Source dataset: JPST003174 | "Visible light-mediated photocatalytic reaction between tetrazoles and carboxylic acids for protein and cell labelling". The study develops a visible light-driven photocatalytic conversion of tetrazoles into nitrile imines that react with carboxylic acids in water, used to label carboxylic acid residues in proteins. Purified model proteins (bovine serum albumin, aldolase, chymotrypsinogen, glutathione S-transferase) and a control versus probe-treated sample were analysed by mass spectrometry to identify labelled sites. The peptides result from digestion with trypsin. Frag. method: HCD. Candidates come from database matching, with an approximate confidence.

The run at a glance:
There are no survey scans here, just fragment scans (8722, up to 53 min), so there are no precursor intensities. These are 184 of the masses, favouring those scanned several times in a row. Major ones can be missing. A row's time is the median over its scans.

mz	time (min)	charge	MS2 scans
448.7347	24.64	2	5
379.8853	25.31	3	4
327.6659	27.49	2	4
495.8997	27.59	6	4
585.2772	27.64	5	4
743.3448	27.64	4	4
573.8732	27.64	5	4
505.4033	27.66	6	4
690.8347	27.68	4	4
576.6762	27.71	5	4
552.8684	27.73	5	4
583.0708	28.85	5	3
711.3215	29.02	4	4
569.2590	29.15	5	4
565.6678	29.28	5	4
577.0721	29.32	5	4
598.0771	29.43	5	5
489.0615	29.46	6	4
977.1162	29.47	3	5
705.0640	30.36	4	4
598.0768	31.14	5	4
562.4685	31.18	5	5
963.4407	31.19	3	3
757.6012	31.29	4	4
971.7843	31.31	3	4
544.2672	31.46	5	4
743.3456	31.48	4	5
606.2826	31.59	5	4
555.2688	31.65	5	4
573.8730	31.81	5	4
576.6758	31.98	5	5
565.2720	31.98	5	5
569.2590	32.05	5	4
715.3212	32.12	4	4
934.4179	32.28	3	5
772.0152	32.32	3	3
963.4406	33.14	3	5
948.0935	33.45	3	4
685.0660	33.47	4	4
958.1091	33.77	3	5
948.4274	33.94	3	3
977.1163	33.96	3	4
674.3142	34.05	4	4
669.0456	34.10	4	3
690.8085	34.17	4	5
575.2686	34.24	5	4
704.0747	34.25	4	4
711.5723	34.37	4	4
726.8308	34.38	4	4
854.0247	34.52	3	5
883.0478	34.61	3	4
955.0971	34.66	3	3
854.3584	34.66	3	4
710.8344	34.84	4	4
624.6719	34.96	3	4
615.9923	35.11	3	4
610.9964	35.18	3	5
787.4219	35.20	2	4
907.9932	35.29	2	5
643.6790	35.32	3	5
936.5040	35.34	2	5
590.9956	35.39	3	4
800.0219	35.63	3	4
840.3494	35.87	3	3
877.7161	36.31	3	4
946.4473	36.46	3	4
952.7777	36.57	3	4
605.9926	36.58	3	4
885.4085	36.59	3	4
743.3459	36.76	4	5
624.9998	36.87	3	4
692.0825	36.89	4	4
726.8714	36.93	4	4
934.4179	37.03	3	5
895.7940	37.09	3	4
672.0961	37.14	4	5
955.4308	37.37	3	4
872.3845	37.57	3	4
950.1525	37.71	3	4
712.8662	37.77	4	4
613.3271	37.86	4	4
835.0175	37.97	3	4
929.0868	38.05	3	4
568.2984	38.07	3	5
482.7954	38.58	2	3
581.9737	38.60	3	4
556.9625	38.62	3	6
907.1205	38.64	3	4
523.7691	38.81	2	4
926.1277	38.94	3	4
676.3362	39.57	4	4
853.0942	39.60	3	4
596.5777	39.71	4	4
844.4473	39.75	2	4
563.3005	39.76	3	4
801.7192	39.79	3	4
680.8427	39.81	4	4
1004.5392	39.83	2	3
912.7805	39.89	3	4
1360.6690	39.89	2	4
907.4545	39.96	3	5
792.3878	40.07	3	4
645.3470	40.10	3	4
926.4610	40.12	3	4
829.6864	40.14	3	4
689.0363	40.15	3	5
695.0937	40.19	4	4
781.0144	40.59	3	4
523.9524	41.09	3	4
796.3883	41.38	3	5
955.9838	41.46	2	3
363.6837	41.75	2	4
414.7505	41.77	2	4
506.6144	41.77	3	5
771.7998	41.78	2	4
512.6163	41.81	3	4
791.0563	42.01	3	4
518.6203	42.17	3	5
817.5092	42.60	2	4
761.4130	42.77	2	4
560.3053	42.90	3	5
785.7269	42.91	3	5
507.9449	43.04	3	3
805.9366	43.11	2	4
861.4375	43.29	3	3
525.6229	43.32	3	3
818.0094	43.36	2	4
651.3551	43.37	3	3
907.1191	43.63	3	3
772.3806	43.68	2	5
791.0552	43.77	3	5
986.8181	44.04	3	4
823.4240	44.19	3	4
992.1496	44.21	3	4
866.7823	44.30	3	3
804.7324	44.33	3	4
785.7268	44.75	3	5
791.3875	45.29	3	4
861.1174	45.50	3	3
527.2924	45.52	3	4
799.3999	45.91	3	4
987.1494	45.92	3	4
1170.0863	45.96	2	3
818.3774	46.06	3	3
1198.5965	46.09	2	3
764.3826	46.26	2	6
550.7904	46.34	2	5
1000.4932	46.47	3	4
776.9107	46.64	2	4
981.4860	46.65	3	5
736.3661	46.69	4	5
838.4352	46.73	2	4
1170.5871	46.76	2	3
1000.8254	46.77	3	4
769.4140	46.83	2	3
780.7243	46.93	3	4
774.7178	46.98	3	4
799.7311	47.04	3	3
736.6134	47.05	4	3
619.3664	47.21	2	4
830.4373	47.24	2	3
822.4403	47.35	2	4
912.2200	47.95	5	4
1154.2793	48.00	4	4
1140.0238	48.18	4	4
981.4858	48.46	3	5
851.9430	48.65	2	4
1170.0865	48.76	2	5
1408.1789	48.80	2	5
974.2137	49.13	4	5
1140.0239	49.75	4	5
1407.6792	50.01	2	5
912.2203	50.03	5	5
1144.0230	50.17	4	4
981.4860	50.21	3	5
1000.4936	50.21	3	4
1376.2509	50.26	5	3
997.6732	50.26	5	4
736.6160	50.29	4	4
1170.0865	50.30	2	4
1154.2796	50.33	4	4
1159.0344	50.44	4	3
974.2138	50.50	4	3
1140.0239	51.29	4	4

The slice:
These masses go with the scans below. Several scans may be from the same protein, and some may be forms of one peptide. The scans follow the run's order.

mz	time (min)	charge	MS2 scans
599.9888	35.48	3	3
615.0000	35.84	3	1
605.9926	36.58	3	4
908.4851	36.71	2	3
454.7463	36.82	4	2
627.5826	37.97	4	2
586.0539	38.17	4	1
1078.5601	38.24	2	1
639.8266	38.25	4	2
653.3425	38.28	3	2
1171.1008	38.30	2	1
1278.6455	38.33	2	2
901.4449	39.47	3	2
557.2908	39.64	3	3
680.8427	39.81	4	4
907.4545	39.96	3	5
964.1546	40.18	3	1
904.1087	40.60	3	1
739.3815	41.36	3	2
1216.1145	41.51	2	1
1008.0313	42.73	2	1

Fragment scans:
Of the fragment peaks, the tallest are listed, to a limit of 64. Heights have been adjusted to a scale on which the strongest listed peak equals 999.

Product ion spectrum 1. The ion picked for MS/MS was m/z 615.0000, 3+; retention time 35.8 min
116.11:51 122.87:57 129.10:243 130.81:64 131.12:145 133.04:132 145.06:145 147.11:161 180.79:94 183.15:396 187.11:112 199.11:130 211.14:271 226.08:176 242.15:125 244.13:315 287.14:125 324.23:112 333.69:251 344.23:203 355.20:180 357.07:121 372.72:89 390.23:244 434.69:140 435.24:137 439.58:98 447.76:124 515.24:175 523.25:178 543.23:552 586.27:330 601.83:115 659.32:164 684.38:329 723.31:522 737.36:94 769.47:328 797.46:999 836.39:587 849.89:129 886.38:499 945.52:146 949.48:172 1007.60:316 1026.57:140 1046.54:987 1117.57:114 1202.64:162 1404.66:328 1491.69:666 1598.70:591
Possible sequences: {"RLQQASLPLLSNTNC[Carbamidomethyl]K": 0.90}
Protein: Chymotrypsinogen A (P00766, Bos taurus)
Peak assignments: 129.10 y(1)-H2O, 133.04 imm(C(cam)), 147.11 y(1), 287.14 internal QAS, 324.23 internal LPL, 333.69 b(6)-H2O^2, 390.23 b(7)-H2O^2, 447.76 b(8)^2, 684.38 b(6), 723.31 y(6), 769.47 a(7), 797.46 b(7), 836.39 y(7), 949.48 y(8), 1007.60 b(9), 1046.54 y(9)

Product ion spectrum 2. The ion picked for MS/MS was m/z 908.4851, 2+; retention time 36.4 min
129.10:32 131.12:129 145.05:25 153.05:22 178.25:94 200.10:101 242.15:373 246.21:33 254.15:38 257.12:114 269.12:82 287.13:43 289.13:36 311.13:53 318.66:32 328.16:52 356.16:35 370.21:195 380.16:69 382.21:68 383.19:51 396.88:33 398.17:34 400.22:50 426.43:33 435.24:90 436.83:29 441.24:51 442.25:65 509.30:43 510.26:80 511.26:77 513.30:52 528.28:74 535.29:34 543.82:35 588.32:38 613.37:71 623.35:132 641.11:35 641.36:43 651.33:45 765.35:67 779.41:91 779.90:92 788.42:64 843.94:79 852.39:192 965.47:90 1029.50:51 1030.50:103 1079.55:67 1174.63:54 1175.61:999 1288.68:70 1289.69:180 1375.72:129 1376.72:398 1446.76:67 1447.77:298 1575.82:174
Possible sequences: {"LQQASLPLLSNTN[Deamidated]C[Carbamidomethyl]KK": 0.65, "LQQASLPLLSN[Deamidated]TNC[Carbamidomethyl]KK": 0.30}
Too few site-determining ions to place the modification firmly.
Protein: Chymotrypsinogen A (P00766, Bos taurus)
Peak assignments for the leading candidate: 129.10 y(1)-H2O, 200.10 internal QA, 242.15 b(2), 257.12 internal QQ, 269.12 internal QAS-H2O, 287.13 internal QAS, 289.13 internal C[Carbamidomethyl]K, 328.16 internal QQA, 370.21 b(3), 400.22 internal QASL, 435.24 y(3), 441.24 b(4), 510.26 b(5)-H2O, 511.26 b(5)-NH3, 528.28 b(5), 613.37 a(6), 623.35 b(6)-H2O, 641.36 b(6), 765.35 y(6), 779.41 y(14)-NH3^2, 852.39 y(7), 965.47 y(8), 1175.61 y(10), 1288.68 y(11), 1375.72 y(12), 1446.76 y(13)

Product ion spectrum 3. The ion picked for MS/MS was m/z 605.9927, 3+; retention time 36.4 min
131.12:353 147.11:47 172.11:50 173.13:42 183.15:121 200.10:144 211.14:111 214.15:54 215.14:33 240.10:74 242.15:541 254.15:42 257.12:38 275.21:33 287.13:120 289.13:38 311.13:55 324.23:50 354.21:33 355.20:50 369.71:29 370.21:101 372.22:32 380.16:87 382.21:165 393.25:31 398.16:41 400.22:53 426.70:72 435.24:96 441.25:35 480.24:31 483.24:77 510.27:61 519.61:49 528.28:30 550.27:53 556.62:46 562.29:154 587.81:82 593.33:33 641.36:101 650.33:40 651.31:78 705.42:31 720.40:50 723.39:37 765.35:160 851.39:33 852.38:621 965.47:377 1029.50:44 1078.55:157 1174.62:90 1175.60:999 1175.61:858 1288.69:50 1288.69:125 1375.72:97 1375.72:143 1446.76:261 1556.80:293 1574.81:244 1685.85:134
Possible sequences: {"LQQASLPLLSNTN[Deamidated]C[Carbamidomethyl]KK": 0.95, "LQQASLPLLSN[Deamidated]TNC[Carbamidomethyl]KK": 0.05}
Too few site-determining ions to place the modification firmly.
Protein: Chymotrypsinogen A (P00766, Bos taurus)
Peak assignments for the leading candidate: 147.11 y(1), 172.11 internal QA-CO, 183.15 internal LP-CO, 200.10 internal QA, 211.14 internal LP, 214.15 a(2), 242.15 b(2), 257.12 internal QQ, 275.21 y(2), 287.13 internal QAS, 289.13 internal C[Carbamidomethyl]K, 324.23 internal LPL, 370.21 b(3), 400.22 internal QASL, 426.70 y(7)^2, 435.24 y(3), 441.25 b(4), 483.24 y(8)^2, 510.27 b(5)-H2O, 528.28 b(5), 550.27 y(4), 641.36 b(6), 651.31 y(5), 720.40 b(7)-H2O, 765.35 y(6), 852.38 y(7), 965.47 y(8), 1078.55 y(9), 1175.61 y(10), 1288.69 y(11), 1375.72 y(12), 1446.76 y(13), 1556.80 y(14)-H2O, 1574.81 y(14), 1685.85 y(15)-NH3

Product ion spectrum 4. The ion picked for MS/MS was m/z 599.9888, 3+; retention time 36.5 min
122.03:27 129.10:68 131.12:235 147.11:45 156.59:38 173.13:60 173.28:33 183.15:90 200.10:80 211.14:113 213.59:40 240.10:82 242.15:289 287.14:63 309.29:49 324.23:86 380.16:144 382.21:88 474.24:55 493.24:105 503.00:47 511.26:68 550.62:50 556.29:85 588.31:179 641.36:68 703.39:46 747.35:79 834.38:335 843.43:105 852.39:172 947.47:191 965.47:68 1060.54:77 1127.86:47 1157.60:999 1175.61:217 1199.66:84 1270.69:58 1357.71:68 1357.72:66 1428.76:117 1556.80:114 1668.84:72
Possible sequences: {"LQQASLPLLSN[Ammonia-loss]TNC[Carbamidomethyl]KK": 0.35, "LQQASLPLLSNTN[Ammonia-loss]C[Carbamidomethyl]KK": 0.35}
Too few site-determining ions to place the modification firmly.
Protein: Chymotrypsinogen A (P00766, Bos taurus), if the peptide is right
Peak assignments for the leading candidate: 129.10 y(1)-H2O, 147.11 y(1), 183.15 internal LP-CO, 200.10 internal QA, 211.14 internal LP, 242.15 b(2), 287.14 internal QAS, 324.23 internal LPL, 474.24 y(8)^2, 511.26 b(5)-NH3, 641.36 b(6), 747.35 y(6), 834.38 y(7), 947.47 y(8), 1060.54 y(9), 1157.60 y(10), 1270.69 y(11), 1357.71 y(12), 1428.76 y(13), 1556.80 y(14)

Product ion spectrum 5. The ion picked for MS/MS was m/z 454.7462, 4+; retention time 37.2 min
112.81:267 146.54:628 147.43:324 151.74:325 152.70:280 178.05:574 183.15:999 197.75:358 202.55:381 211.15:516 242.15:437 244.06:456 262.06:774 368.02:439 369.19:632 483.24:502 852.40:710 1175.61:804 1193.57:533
Possible sequences: {"LQQASLPLLSNTN[Deamidated]C[Carbamidomethyl]KK": 0.40, "LQQASLPLLSN[Deamidated]TNC[Carbamidomethyl]KK": 0.40}
Too few site-determining ions to place the modification firmly.
Protein: Chymotrypsinogen A (P00766, Bos taurus), if the peptide is right
Peak assignments for the leading candidate: 242.15 b(2), 483.24 y(8)^2, 852.40 y(7), 1175.61 y(10)

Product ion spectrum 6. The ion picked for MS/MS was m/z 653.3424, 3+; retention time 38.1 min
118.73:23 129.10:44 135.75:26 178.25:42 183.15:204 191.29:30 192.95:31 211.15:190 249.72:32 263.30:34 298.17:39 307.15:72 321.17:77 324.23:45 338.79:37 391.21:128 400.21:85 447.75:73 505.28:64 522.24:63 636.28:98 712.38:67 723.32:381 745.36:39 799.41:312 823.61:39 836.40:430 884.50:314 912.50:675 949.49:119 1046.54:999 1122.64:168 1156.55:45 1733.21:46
Relative to scan 1, the neutral mass is about 115.03 Da heavier. Shared peaks include scan 1's y(6), y(7), y(8) and y(9). Moved by the same mass, divided by the ion's charge: that scan's b(6) to 799.41 (b(7) here), b(7) to 912.50 (b(8) here), b(8)^2 to 505.28 (b(9)^2 here), b(9) to 1122.64 (b(10) here).
Possible sequences: {"DRLQQASLPLLSNTNC[Carbamidomethyl]K": 0.99}
Protein: Chymotrypsinogen A (P00766, Bos taurus)
Peak assignments: 129.10 y(1)-H2O, 183.15 internal LP-CO, 211.15 internal LP, 307.15 y(2), 321.17 b(5)^2, 324.23 internal LPL, 391.21 b(7)-H2O^2, 400.21 b(7)^2, 447.75 b(8)-H2O^2, 505.28 b(9)^2, 522.24 y(4), 636.28 y(5), 712.38 b(6), 723.32 y(6), 799.41 b(7), 836.40 y(7), 884.50 a(8), 912.50 b(8), 949.49 y(8), 1046.54 y(9), 1122.64 b(10)

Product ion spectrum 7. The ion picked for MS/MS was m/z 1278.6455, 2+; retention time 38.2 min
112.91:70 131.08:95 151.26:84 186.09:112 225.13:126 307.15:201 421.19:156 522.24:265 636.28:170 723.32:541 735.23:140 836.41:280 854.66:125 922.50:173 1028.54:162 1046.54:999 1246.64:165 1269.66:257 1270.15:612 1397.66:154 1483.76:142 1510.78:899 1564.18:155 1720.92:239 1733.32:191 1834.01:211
Compared with scan 6, the neutral mass is about 598.27 Da heavier. Shared peaks include scan 6's y(2), y(4), y(5), y(6), y(7) and y(9). Shifted by that mass: that scan's b(8) to 1510.78 (b(14) here), b(10) to 1720.92 (b(16) here).
Possible sequences: {"TNANTPDRLQQASLPLLSNTNC[Carbamidomethyl]K": 0.90}
Protein: Chymotrypsinogen A (P00766, Bos taurus)
Peak assignments: 186.09 internal NA, 307.15 y(2), 421.19 y(3), 522.24 y(4), 636.28 y(5), 723.32 y(6), 836.41 y(7), 1028.54 y(9)-H2O, 1046.54 y(9), 1246.64 y(11), 1269.66 p-H2O^2, 1270.15 p-NH3^2, 1510.78 b(14), 1720.92 b(16), 1834.01 b(17)

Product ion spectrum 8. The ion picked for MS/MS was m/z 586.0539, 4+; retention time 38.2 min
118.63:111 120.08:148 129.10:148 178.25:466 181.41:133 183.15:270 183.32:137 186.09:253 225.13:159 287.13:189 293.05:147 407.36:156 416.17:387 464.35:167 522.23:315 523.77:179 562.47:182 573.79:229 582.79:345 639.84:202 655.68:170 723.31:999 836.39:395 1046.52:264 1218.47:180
Compared with scan 7, this peptide measures about 215.09 Da lighter. Recurring here: scan 7's y(4), y(6), y(7) and y(9).
Possible sequences: {"ANTPDRLQQASLPLLSNTNC[Carbamidomethyl]K": 0.90}
Protein: Chymotrypsinogen A (P00766, Bos taurus)
Peak assignments: 129.10 y(1)-H2O, 186.09 b(2), 287.13 b(3), 522.23 y(4), 523.77 y(9)^2, 582.79 b(11)-H2O^2, 723.31 y(6), 836.39 y(7), 1046.52 y(9)

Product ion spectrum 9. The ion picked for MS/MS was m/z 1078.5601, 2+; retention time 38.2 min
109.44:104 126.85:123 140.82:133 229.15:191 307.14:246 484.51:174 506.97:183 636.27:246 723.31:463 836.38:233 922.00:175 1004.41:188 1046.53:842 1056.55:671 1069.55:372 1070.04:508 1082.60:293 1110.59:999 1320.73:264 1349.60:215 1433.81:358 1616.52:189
Compared with scan 8, this peptide measures about 185.08 Da lighter. Recurring here: scan 8's y(6), y(7) and y(9).
Possible sequences: {"TPDRLQQASLPLLSNTNC[Carbamidomethyl]K": 0.90}
Protein: Chymotrypsinogen A (P00766, Bos taurus)
Peak assignments: 307.14 y(2), 636.27 y(5), 723.31 y(6), 836.38 y(7), 922.00 y(16)^2, 1046.53 y(9), 1069.55 p-H2O^2, 1070.04 p-NH3^2, 1082.60 a(10), 1110.59 b(10), 1320.73 b(12), 1433.81 b(13)

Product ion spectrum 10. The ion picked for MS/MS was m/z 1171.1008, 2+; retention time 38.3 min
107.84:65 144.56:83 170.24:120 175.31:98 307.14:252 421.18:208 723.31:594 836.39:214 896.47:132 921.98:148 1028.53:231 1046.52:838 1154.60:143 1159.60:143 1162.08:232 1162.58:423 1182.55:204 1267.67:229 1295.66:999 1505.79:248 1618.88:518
Same neutral mass as scan 8, in a different charge state and at about the same time. Recurring here: scan 8's y(6), y(7) and y(9).
Possible sequences: {"ANTPDRLQQASLPLLSNTNC[Carbamidomethyl]K": 0.90}
Protein: Chymotrypsinogen A (P00766, Bos taurus)
Peak assignments: 307.14 y(2), 421.18 y(3), 723.31 y(6), 836.39 y(7), 896.47 b(8), 921.98 y(16)^2, 1028.53 y(9)-H2O, 1046.52 y(9), 1159.60 y(10), 1162.08 p-H2O^2, 1162.58 p-NH3^2, 1267.67 a(12), 1295.66 b(12), 1505.79 b(14), 1618.88 b(15)

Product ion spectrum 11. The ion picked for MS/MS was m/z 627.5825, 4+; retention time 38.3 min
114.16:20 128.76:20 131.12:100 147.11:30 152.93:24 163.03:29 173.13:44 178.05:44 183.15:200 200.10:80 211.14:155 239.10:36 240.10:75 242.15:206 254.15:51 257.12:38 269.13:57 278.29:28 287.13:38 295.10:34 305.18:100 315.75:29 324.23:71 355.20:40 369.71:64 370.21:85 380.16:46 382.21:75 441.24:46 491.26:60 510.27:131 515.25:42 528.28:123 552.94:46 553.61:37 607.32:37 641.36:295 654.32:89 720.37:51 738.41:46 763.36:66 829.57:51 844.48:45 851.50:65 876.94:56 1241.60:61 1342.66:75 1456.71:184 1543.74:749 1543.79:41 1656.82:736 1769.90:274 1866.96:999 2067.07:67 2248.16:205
Possible sequences: {"LQQASLPLLSNTNC[Carbamidomethyl]K[Carbamidomethyl]KYWGTK": 0.35, "LQQASLPLLSNTNC[Carbamidomethyl]KK[Carbamidomethyl]YWGTK": 0.35}
Too few site-determining ions to place the modification firmly.
Protein: Chymotrypsinogen A (P00766, Bos taurus), if the peptide is right
Peak assignments for the leading candidate: 147.11 y(1), 183.15 internal LP-CO, 200.10 internal QA, 211.14 internal LP, 242.15 b(2), 257.12 internal QQ, 305.18 y(3), 324.23 internal LPL, 370.21 b(3), 491.26 y(4), 510.27 b(5)-H2O, 515.25 y(12)^3, 528.28 b(5), 552.94 y(13)^3, 641.36 b(6), 654.32 y(5), 738.41 b(7), 763.36 y(12)-H2O^2, 851.50 b(8), 876.94 y(14)-NH3^2, 1241.60 y(9), 1342.66 y(10), 1456.71 y(11), 1543.74 y(12), 1656.82 y(13), 1769.90 y(14), 1866.96 y(15), 2067.07 y(17), 2248.16 y(19)-H2O

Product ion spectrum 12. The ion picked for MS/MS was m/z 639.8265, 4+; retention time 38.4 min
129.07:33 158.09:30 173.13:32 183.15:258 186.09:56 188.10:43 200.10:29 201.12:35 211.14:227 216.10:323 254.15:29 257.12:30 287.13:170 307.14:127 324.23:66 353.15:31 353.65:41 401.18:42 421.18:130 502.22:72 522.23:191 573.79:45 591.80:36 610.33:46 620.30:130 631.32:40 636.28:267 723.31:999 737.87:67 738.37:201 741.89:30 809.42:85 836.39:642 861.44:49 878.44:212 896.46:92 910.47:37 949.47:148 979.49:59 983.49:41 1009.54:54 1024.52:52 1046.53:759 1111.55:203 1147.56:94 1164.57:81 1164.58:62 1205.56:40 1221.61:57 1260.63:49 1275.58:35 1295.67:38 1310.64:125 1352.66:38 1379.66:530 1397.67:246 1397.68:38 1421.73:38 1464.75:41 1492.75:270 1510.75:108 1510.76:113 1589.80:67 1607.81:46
The same neutral mass as scan 7, at another charge and at about the same time. Shared peaks include that scan's b(14), y(2), y(3), y(4), y(5), y(6), y(7) and y(9).
Possible sequences: {"TNANTPDRLQQASLPLLSNTNC[Carbamidomethyl]K": 0.99}
Protein: Chymotrypsinogen A (P00766, Bos taurus)
Peak assignments: 158.09 internal NA-CO, 173.13 internal SL-CO, 183.15 internal LP-CO, 186.09 internal NA, 188.10 a(2), 200.10 internal QA, 201.12 internal SL, 211.14 internal LP, 216.10 b(2), 257.12 internal QQ, 287.13 b(3), 307.14 y(2), 324.23 internal LPL, 353.15 y(6)-H2O^2, 353.65 y(6)-NH3^2, 401.18 b(4), 421.18 y(3), 502.22 b(5), 522.23 y(4), 610.33 internal PDRLQ, 620.30 b(11)^2, 636.28 y(5), 723.31 y(6), 836.39 y(7), 949.47 y(8), 983.49 b(9), 1046.53 y(9), 1111.55 b(10), 1310.64 b(12), 1379.66 b(13)-H2O, 1397.67 b(13), 1492.75 b(14)-H2O, 1510.76 b(14), 1589.80 b(15)-H2O, 1607.81 b(15)

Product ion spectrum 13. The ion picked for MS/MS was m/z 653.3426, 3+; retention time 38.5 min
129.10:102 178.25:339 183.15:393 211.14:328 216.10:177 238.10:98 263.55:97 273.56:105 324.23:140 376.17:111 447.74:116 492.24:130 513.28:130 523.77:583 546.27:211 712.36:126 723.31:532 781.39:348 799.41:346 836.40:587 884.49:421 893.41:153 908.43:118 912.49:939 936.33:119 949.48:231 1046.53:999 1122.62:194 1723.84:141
The same precursor as scan 6 and at about the same time. The peaks in common include that scan's b(6), b(7), b(8), b(10), y(6), y(7), y(8) and y(9).
Possible sequences: {"DRLQQASLPLLSNTNC[Carbamidomethyl]K": 0.90}
Protein: Chymotrypsinogen A (P00766, Bos taurus)
Peak assignments: 129.10 y(1)-H2O, 183.15 internal LP-CO, 211.14 internal LP, 216.10 internal NT, 324.23 internal LPL, 447.74 b(8)-H2O^2, 513.28 b(4), 523.77 y(9)^2, 712.36 b(6), 723.31 y(6), 781.39 b(7)-H2O, 799.41 b(7), 836.40 y(7), 884.49 a(8), 912.49 b(8), 949.48 y(8), 1046.53 y(9), 1122.62 b(10)

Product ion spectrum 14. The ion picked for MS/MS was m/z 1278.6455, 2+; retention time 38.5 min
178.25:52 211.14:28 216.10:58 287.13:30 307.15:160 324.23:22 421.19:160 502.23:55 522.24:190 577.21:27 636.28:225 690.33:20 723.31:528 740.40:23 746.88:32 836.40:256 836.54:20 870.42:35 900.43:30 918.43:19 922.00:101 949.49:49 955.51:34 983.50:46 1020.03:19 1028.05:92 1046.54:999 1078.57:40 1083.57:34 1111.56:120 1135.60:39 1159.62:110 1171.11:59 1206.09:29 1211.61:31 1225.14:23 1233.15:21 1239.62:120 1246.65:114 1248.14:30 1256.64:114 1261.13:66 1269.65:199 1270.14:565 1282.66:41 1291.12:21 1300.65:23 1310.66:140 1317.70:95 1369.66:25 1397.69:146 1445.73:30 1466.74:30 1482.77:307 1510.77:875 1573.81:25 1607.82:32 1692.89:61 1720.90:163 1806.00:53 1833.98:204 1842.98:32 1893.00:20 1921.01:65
The same precursor as scan 7 and at about the same time. Shared peaks include that scan's y(2), y(3), y(4), y(5), y(6), y(7), y(9) and y(11).
Possible sequences: {"TNANTPDRLQQASLPLLSNTNC[Carbamidomethyl]K": 0.99}
Protein: Chymotrypsinogen A (P00766, Bos taurus)
Peak assignments: 211.14 internal LP, 216.10 b(2), 287.13 b(3), 307.15 y(2), 324.23 internal LPL, 421.19 y(3), 502.23 b(5), 522.24 y(4), 636.28 y(5), 690.33 b(13)-H2O^2, 723.31 y(6), 746.88 b(14)-H2O^2, 836.40 y(7), 870.42 b(8), 922.00 y(16)^2, 949.49 y(8), 955.51 a(9), 983.50 b(9), 1028.05 y(18)^2, 1046.54 y(9), 1078.57 y(19)^2, 1111.56 b(10), 1135.60 y(20)^2, 1159.62 y(10), 1171.11 y(21)^2, 1239.62 b(11), 1246.65 y(11), 1269.65 p-H2O^2, 1270.14 p-NH3^2, 1282.66 a(12), 1300.65 y(12)-NH3, 1310.66 b(12), 1317.70 y(12), 1397.69 b(13), 1445.73 y(13), 1482.77 a(14), 1510.77 b(14), 1573.81 y(14), 1607.82 b(15), 1720.90 b(16), 1806.00 a(17), 1833.98 b(17), 1842.98 y(16), 1921.01 b(18)

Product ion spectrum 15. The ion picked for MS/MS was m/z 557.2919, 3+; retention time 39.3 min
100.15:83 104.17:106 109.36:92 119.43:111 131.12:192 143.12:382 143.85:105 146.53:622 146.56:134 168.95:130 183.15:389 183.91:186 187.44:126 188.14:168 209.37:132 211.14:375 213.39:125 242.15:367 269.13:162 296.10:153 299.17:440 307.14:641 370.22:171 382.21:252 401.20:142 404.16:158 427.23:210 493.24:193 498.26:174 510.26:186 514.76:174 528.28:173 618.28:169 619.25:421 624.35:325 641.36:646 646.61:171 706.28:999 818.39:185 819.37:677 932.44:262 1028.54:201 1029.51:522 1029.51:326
Relative to scan 3, the neutral mass is about 146.10 Da lighter. Shared peaks include scan 3's b(2), b(3), b(5) and b(6). Moved by the same mass: that scan's y(4) to 404.16 (y(3) here), y(6) to 619.25 (y(5) here), y(7) to 706.28 (y(6) here), y(8) to 819.37 (y(7) here), y(10) to 1029.51 (y(9) here).
Possible sequences: {"LQQASLPLLSNTN[Ammonia-loss]C[Carbamidomethyl]K": 0.65, "LQQASLPLLSN[Ammonia-loss]TNC[Carbamidomethyl]K": 0.10}
Too few site-determining ions to place the modification firmly.
Protein: Chymotrypsinogen A (P00766, Bos taurus), if the peptide is right
Peak assignments for the leading candidate: 183.15 internal LP-CO, 211.14 internal LP, 242.15 b(2), 307.14 y(2), 370.22 b(3), 404.16 y(3), 528.28 b(5), 619.25 y(5), 641.36 b(6), 706.28 y(6), 819.37 y(7), 1029.51 y(9)

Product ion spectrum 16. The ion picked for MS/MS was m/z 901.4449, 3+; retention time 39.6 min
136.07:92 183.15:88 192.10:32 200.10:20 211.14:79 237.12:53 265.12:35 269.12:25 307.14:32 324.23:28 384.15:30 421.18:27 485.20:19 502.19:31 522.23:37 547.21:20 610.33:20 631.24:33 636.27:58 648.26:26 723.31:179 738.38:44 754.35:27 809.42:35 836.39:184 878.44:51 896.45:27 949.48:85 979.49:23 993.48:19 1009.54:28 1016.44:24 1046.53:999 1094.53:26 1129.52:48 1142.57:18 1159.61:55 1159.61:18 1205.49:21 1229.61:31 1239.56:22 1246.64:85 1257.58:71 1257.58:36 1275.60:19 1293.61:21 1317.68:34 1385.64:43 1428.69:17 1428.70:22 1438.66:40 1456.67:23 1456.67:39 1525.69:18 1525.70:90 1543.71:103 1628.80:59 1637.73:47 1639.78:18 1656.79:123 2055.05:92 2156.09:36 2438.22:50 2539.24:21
Possible sequences: {"YTN[Ammonia-loss]ANTPDRLQQASLPLLSNTNC[Carbamidomethyl]K": 0.35, "YTNAN[Ammonia-loss]TPDRLQQASLPLLSNTNC[Carbamidomethyl]K": 0.35}
Too few site-determining ions to place the modification firmly.
Protein: Chymotrypsinogen A (P00766, Bos taurus), if the peptide is right
Peak assignments for the leading candidate: 136.07 imm(Y), 183.15 internal LP-CO, 200.10 internal QA, 211.14 internal LP, 237.12 a(2), 265.12 b(2), 307.14 y(2), 324.23 internal LPL, 384.15 internal TN[Ammonia-loss]AN, 421.18 y(3), 522.23 y(4), 547.21 b(5), 610.33 internal PDRLQ, 631.24 b(6)-NH3, 636.27 y(5), 648.26 b(6), 723.31 y(6), 738.38 internal PDRLQQ, 836.39 y(7), 949.48 y(8), 1016.44 b(9), 1046.53 y(9), 1129.52 b(10), 1159.61 y(10), 1229.61 y(11)-NH3, 1246.64 y(11), 1257.58 b(11), 1317.68 y(12), 1385.64 b(12), 1428.69 a(13), 1428.70 y(13)-NH3, 1438.66 b(13)-H2O, 1456.67 b(13), 1525.70 b(14)-H2O, 1543.71 b(14), 1628.80 a(15), 1639.78 b(15)-NH3, 1656.79 b(15), 2055.05 y(18), 2156.09 y(19), 2438.22 y(22), 2539.24 y(23)

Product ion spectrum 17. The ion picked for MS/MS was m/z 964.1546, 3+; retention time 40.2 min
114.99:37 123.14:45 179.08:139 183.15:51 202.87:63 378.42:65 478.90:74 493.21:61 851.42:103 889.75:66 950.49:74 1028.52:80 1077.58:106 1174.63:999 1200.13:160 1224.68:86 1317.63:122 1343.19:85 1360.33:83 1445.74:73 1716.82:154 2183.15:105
Possible sequences: {"[Carbamyl]-YTNANTPDRLQQASLPLLSNTNC[Carbamidomethyl]KK": 0.35}
Protein: Chymotrypsinogen A (P00766, Bos taurus), if the peptide is right
Peak assignments: 179.08 a(1), 493.21 b(4), 851.42 y(7), 1077.58 y(9), 1174.63 y(10), 1317.63 b(11), 1445.74 p^2, 1716.82 b(15)

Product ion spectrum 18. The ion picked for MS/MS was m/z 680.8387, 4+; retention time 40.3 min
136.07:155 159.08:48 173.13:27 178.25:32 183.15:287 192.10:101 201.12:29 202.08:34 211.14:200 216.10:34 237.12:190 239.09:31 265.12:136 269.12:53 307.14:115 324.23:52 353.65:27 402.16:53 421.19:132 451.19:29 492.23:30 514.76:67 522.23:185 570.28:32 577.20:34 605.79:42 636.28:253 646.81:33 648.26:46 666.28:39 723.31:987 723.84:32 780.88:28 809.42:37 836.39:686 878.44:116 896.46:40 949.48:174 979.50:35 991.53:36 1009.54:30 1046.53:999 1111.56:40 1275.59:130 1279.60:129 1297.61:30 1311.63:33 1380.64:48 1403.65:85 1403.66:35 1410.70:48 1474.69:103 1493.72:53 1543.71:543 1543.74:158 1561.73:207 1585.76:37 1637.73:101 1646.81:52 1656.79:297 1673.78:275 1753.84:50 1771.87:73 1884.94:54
Against scan 12, this peptide measures about 164.05 Da heavier. Shared peaks include scan 12's y(2), y(3), y(4), y(5), y(6), y(7), y(8) and y(9). Shifted by that mass: that scan's b(3) to 451.19 (b(4) here), b(5) to 666.28 (b(6) here), b(10) to 1275.59 (b(11) here), b(12) to 1474.69 (b(13) here), b(13) to 1561.73 (b(14) here).
Possible sequences: {"YTN[Deamidated]ANTPDRLQQASLPLLSNTNC[Carbamidomethyl]K": 0.75, "YTNAN[Deamidated]TPDRLQQASLPLLSNTNC[Carbamidomethyl]K": 0.20}
Too few site-determining ions to place the modification firmly.
Protein: Chymotrypsinogen A (P00766, Bos taurus)
Peak assignments for the leading candidate: 136.07 imm(Y), 159.08 internal AS, 173.13 internal SL-CO, 183.15 internal LP-CO, 201.12 internal SL, 202.08 internal SN, 211.14 internal LP, 216.10 internal NT, 237.12 a(2), 265.12 b(2), 307.14 y(2), 324.23 internal LPL, 353.65 y(6)-NH3^2, 402.16 internal TN[Deamidated]AN, 421.19 y(3), 451.19 b(4), 514.76 y(9)-H2O^2, 522.23 y(4), 636.28 y(5), 648.26 b(6)-H2O, 666.28 b(6), 723.31 y(6), 836.39 y(7), 949.48 y(8), 979.50 y(17)^2, 1046.53 y(9), 1275.59 b(11), 1403.65 b(12), 1474.69 b(13), 1543.71 b(14)-H2O, 1561.73 b(14), 1656.79 b(15)-H2O, 1753.84 b(16)-H2O, 1771.87 b(16), 1884.94 b(17)

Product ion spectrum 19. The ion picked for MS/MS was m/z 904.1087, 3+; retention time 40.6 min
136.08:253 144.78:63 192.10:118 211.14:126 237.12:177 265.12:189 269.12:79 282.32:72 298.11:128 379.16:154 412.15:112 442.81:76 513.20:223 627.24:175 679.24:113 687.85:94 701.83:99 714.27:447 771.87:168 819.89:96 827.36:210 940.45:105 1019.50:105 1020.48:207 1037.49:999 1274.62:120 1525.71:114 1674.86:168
Possible sequences: {"YTNANTPDRLQQASLPLLSNTNC[Trioxidation]K": 0.90}
Protein: Chymotrypsinogen A (P00766, Bos taurus)
Peak assignments: 136.08 imm(Y), 211.14 internal LP, 237.12 a(2), 265.12 b(2), 298.11 y(2), 379.16 b(3), 412.15 y(3), 513.20 y(4), 627.24 y(5), 701.83 b(12)^2, 714.27 y(6), 771.87 b(14)-H2O^2, 827.36 y(7), 940.45 y(8), 1037.49 y(9), 1274.62 b(11)

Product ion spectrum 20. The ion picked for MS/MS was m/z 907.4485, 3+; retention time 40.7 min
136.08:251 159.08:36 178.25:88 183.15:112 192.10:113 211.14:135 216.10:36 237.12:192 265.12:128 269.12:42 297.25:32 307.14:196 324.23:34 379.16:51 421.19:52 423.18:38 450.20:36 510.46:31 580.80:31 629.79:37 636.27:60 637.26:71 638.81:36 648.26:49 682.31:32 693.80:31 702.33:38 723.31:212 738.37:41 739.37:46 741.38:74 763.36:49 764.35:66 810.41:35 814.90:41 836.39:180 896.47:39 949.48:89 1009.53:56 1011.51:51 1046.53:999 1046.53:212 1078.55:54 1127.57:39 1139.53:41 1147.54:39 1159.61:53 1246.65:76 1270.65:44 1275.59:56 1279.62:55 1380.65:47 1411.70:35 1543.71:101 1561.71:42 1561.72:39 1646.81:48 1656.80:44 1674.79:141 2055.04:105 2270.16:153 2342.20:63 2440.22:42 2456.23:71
Compared with scan 12, this peptide measures about 164.05 Da heavier. The peaks in common include that scan's y(2), y(3), y(5), y(6), y(7), y(8) and y(9). Shifted by that mass, divided by the ion's charge: that scan's b(9) to 1147.54 (b(10) here), b(10) to 1275.59 (b(11) here), b(11)^2 to 702.33 (b(12)^2 here), b(13) to 1561.72 (b(14) here), b(14) to 1674.79 (b(15) here).
Possible sequences: {"YTNAN[Deamidated]TPDRLQQASLPLLSNTNC[Carbamidomethyl]K": 0.98}
Protein: Chymotrypsinogen A (P00766, Bos taurus)
Peak assignments: 136.08 imm(Y), 159.08 internal AS, 183.15 internal LP-CO, 211.14 internal LP, 216.10 internal TN, 237.12 a(2), 265.12 b(2), 307.14 y(2), 324.23 internal LPL, 379.16 b(3), 421.19 y(3), 450.20 b(4), 629.79 b(11)-NH3^2, 636.27 y(5), 648.26 b(6)-H2O, 702.33 b(12)^2, 723.31 y(6), 836.39 y(7), 949.48 y(8), 1046.53 y(9), 1078.55 y(19)^2, 1127.57 y(20)-NH3^2, 1147.54 b(10), 1159.61 y(10), 1246.65 y(11), 1270.65 y(23)-NH3^2, 1275.59 b(11), 1543.71 b(14)-H2O, 1561.72 b(14), 1646.81 a(15), 1656.80 b(15)-H2O, 1674.79 b(15), 2055.04 y(18), 2342.20 y(21), 2456.23 y(22)

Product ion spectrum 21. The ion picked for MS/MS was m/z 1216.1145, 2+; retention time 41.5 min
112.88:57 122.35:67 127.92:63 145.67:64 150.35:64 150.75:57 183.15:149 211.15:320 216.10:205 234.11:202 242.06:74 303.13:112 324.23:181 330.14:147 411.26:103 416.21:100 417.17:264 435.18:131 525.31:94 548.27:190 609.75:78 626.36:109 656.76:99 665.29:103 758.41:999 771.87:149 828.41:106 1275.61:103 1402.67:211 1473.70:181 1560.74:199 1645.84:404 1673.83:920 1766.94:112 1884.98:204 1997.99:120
Against scan 19, the neutral mass is about 279.09 Da lighter. Shifted by that mass: scan 19's y(4) to 234.11 (y(2) here), y(6) to 435.18 (y(4) here), y(7) to 548.27 (y(5) here), y(9) to 758.41 (y(7) here).
Possible sequences: {"YTNANTPDRLQQASLPLLSNTN": 0.90}
Protein: Chymotrypsinogen A (P00766, Bos taurus)
Peak assignments: 183.15 internal LP-CO, 211.15 internal LP, 216.10 y(2)-H2O, 234.11 y(2), 303.13 internal SNT, 324.23 internal LPL, 330.14 y(3)-H2O, 411.26 internal SLPL, 416.21 internal LSNT, 417.17 y(4)-H2O, 435.18 y(4), 548.27 y(5), 665.29 b(6), 758.41 y(7), 771.87 b(14)-H2O^2, 828.41 b(15)-H2O^2, 1402.67 b(12), 1473.70 b(13), 1560.74 b(14), 1645.84 a(15), 1673.83 b(15), 1766.94 y(16)

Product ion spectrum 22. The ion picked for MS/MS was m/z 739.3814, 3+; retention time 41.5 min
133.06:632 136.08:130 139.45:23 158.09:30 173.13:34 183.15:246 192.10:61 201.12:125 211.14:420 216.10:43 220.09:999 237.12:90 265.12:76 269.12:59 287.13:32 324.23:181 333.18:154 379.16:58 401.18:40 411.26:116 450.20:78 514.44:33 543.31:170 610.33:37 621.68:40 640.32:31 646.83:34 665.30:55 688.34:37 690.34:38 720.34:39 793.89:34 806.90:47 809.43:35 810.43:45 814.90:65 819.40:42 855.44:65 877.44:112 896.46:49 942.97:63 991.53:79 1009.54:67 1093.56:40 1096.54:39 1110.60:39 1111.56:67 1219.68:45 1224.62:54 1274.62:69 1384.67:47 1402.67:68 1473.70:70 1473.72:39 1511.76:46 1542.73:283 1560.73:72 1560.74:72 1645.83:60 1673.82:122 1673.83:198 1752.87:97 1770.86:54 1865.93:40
Against scan 21, the neutral mass is about 215.09 Da lighter. The peaks in common include that scan's b(6), b(12), b(13), b(14) and b(15). Moved by the same mass: that scan's y(4) to 220.09 (y(2) here), y(5) to 333.18 (y(3) here), y(7) to 543.31 (y(5) here).
Possible sequences: {"YTNANTPDRLQQASLPLLSN": 0.99}
Protein: Chymotrypsinogen A (P00766, Bos taurus)
Peak assignments: 133.06 y(1), 136.08 imm(Y), 173.13 internal SL-CO, 183.15 internal LP-CO, 201.12 internal SL, 211.14 internal LP, 216.10 internal TN, 220.09 y(2), 237.12 a(2), 265.12 b(2), 269.12 internal TNA-H2O, 287.13 internal TNA, 324.23 internal LPL, 333.18 y(3), 379.16 b(3), 401.18 internal TNAN, 411.26 internal SLPL, 450.20 b(4), 543.31 y(5), 610.33 internal PDRLQ, 665.30 b(6), 877.44 b(16)-NH3^2, 1274.62 b(11), 1384.67 b(12)-H2O, 1402.67 b(12), 1473.70 b(13), 1542.73 b(14)-H2O, 1560.74 b(14), 1645.83 a(15), 1673.83 b(15), 1752.87 b(16)-H2O, 1770.86 b(16)

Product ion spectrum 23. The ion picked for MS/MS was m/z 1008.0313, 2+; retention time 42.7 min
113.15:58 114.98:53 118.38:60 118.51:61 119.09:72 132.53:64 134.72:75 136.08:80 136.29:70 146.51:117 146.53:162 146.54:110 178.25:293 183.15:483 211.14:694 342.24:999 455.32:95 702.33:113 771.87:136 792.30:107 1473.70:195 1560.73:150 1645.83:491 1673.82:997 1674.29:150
Relative to scan 22, the neutral mass is about 201.07 Da lighter. The peaks in common include scan 22's b(13), b(14) and b(15). Shifted by that mass: scan 22's y(5) to 342.24 (y(3) here).
Possible sequences: {"YTNANTPDRLQQASLPLL": 0.60}
Protein: Chymotrypsinogen A (P00766, Bos taurus), if the peptide is right
Peak assignments: 136.08 imm(Y), 183.15 internal LP-CO, 211.14 internal LP, 342.24 y(3), 455.32 y(4), 771.87 b(14)-H2O^2, 1473.70 b(13), 1560.73 b(14), 1645.83 a(15), 1673.82 b(15)

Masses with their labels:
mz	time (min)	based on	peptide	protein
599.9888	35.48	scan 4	LQQASLPLLSN[Ammonia-loss]TNC[Carbamidomethyl]KK (only a guess)	Chymotrypsinogen A (P00766), if the peptide is right
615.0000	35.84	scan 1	RLQQASLPLLSNTNC[Carbamidomethyl]K	Chymotrypsinogen A (P00766)
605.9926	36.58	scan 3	LQQASLPLLSNTN[Deamidated]C[Carbamidomethyl]KK (site uncertain)	Chymotrypsinogen A (P00766)
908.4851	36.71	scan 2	LQQASLPLLSNTN[Deamidated]C[Carbamidomethyl]KK (site uncertain)	Chymotrypsinogen A (P00766)
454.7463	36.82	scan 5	LQQASLPLLSNTN[Deamidated]C[Carbamidomethyl]KK (only a guess)	Chymotrypsinogen A (P00766), if the peptide is right
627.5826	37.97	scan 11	LQQASLPLLSNTNC[Carbamidomethyl]K[Carbamidomethyl]KYWGTK (only a guess)	Chymotrypsinogen A (P00766), if the peptide is right
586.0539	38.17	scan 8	ANTPDRLQQASLPLLSNTNC[Carbamidomethyl]K	Chymotrypsinogen A (P00766)
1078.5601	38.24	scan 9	TPDRLQQASLPLLSNTNC[Carbamidomethyl]K	Chymotrypsinogen A (P00766)
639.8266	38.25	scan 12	TNANTPDRLQQASLPLLSNTNC[Carbamidomethyl]K	Chymotrypsinogen A (P00766)
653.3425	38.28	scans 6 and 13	DRLQQASLPLLSNTNC[Carbamidomethyl]K	Chymotrypsinogen A (P00766)
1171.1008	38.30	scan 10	ANTPDRLQQASLPLLSNTNC[Carbamidomethyl]K	Chymotrypsinogen A (P00766)
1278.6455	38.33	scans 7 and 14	TNANTPDRLQQASLPLLSNTNC[Carbamidomethyl]K	Chymotrypsinogen A (P00766)
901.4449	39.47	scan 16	YTN[Ammonia-loss]ANTPDRLQQASLPLLSNTNC[Carbamidomethyl]K (only a guess)	Chymotrypsinogen A (P00766), if the peptide is right
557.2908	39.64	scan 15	LQQASLPLLSNTN[Ammonia-loss]C[Carbamidomethyl]K (uncertain)	Chymotrypsinogen A (P00766), if the peptide is right
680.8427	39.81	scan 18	YTN[Deamidated]ANTPDRLQQASLPLLSNTNC[Carbamidomethyl]K (site uncertain)	Chymotrypsinogen A (P00766)
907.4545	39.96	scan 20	YTNAN[Deamidated]TPDRLQQASLPLLSNTNC[Carbamidomethyl]K	Chymotrypsinogen A (P00766)
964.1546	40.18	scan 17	[Carbamyl]-YTNANTPDRLQQASLPLLSNTNC[Carbamidomethyl]KK (only a guess)	Chymotrypsinogen A (P00766), if the peptide is right
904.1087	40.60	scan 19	YTNANTPDRLQQASLPLLSNTNC[Trioxidation]K	Chymotrypsinogen A (P00766)
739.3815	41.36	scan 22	YTNANTPDRLQQASLPLLSN	Chymotrypsinogen A (P00766)
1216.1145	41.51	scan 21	YTNANTPDRLQQASLPLLSNTN	Chymotrypsinogen A (P00766)
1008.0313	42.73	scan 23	YTNANTPDRLQQASLPLL (uncertain)	Chymotrypsinogen A (P00766), if the peptide is right

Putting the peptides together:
- Scans 1, 2, 3, 6, 7, 8, 9, 10, 12, 13, 14, 18, 19, 20, 21 and 22: 9 peptides of Chymotrypsinogen A (P00766, Bos taurus). These scans cover residues 146-170 of its 245 residues. Scans 4, 5, 11, 15, 16, 17 and 23 may belong here too.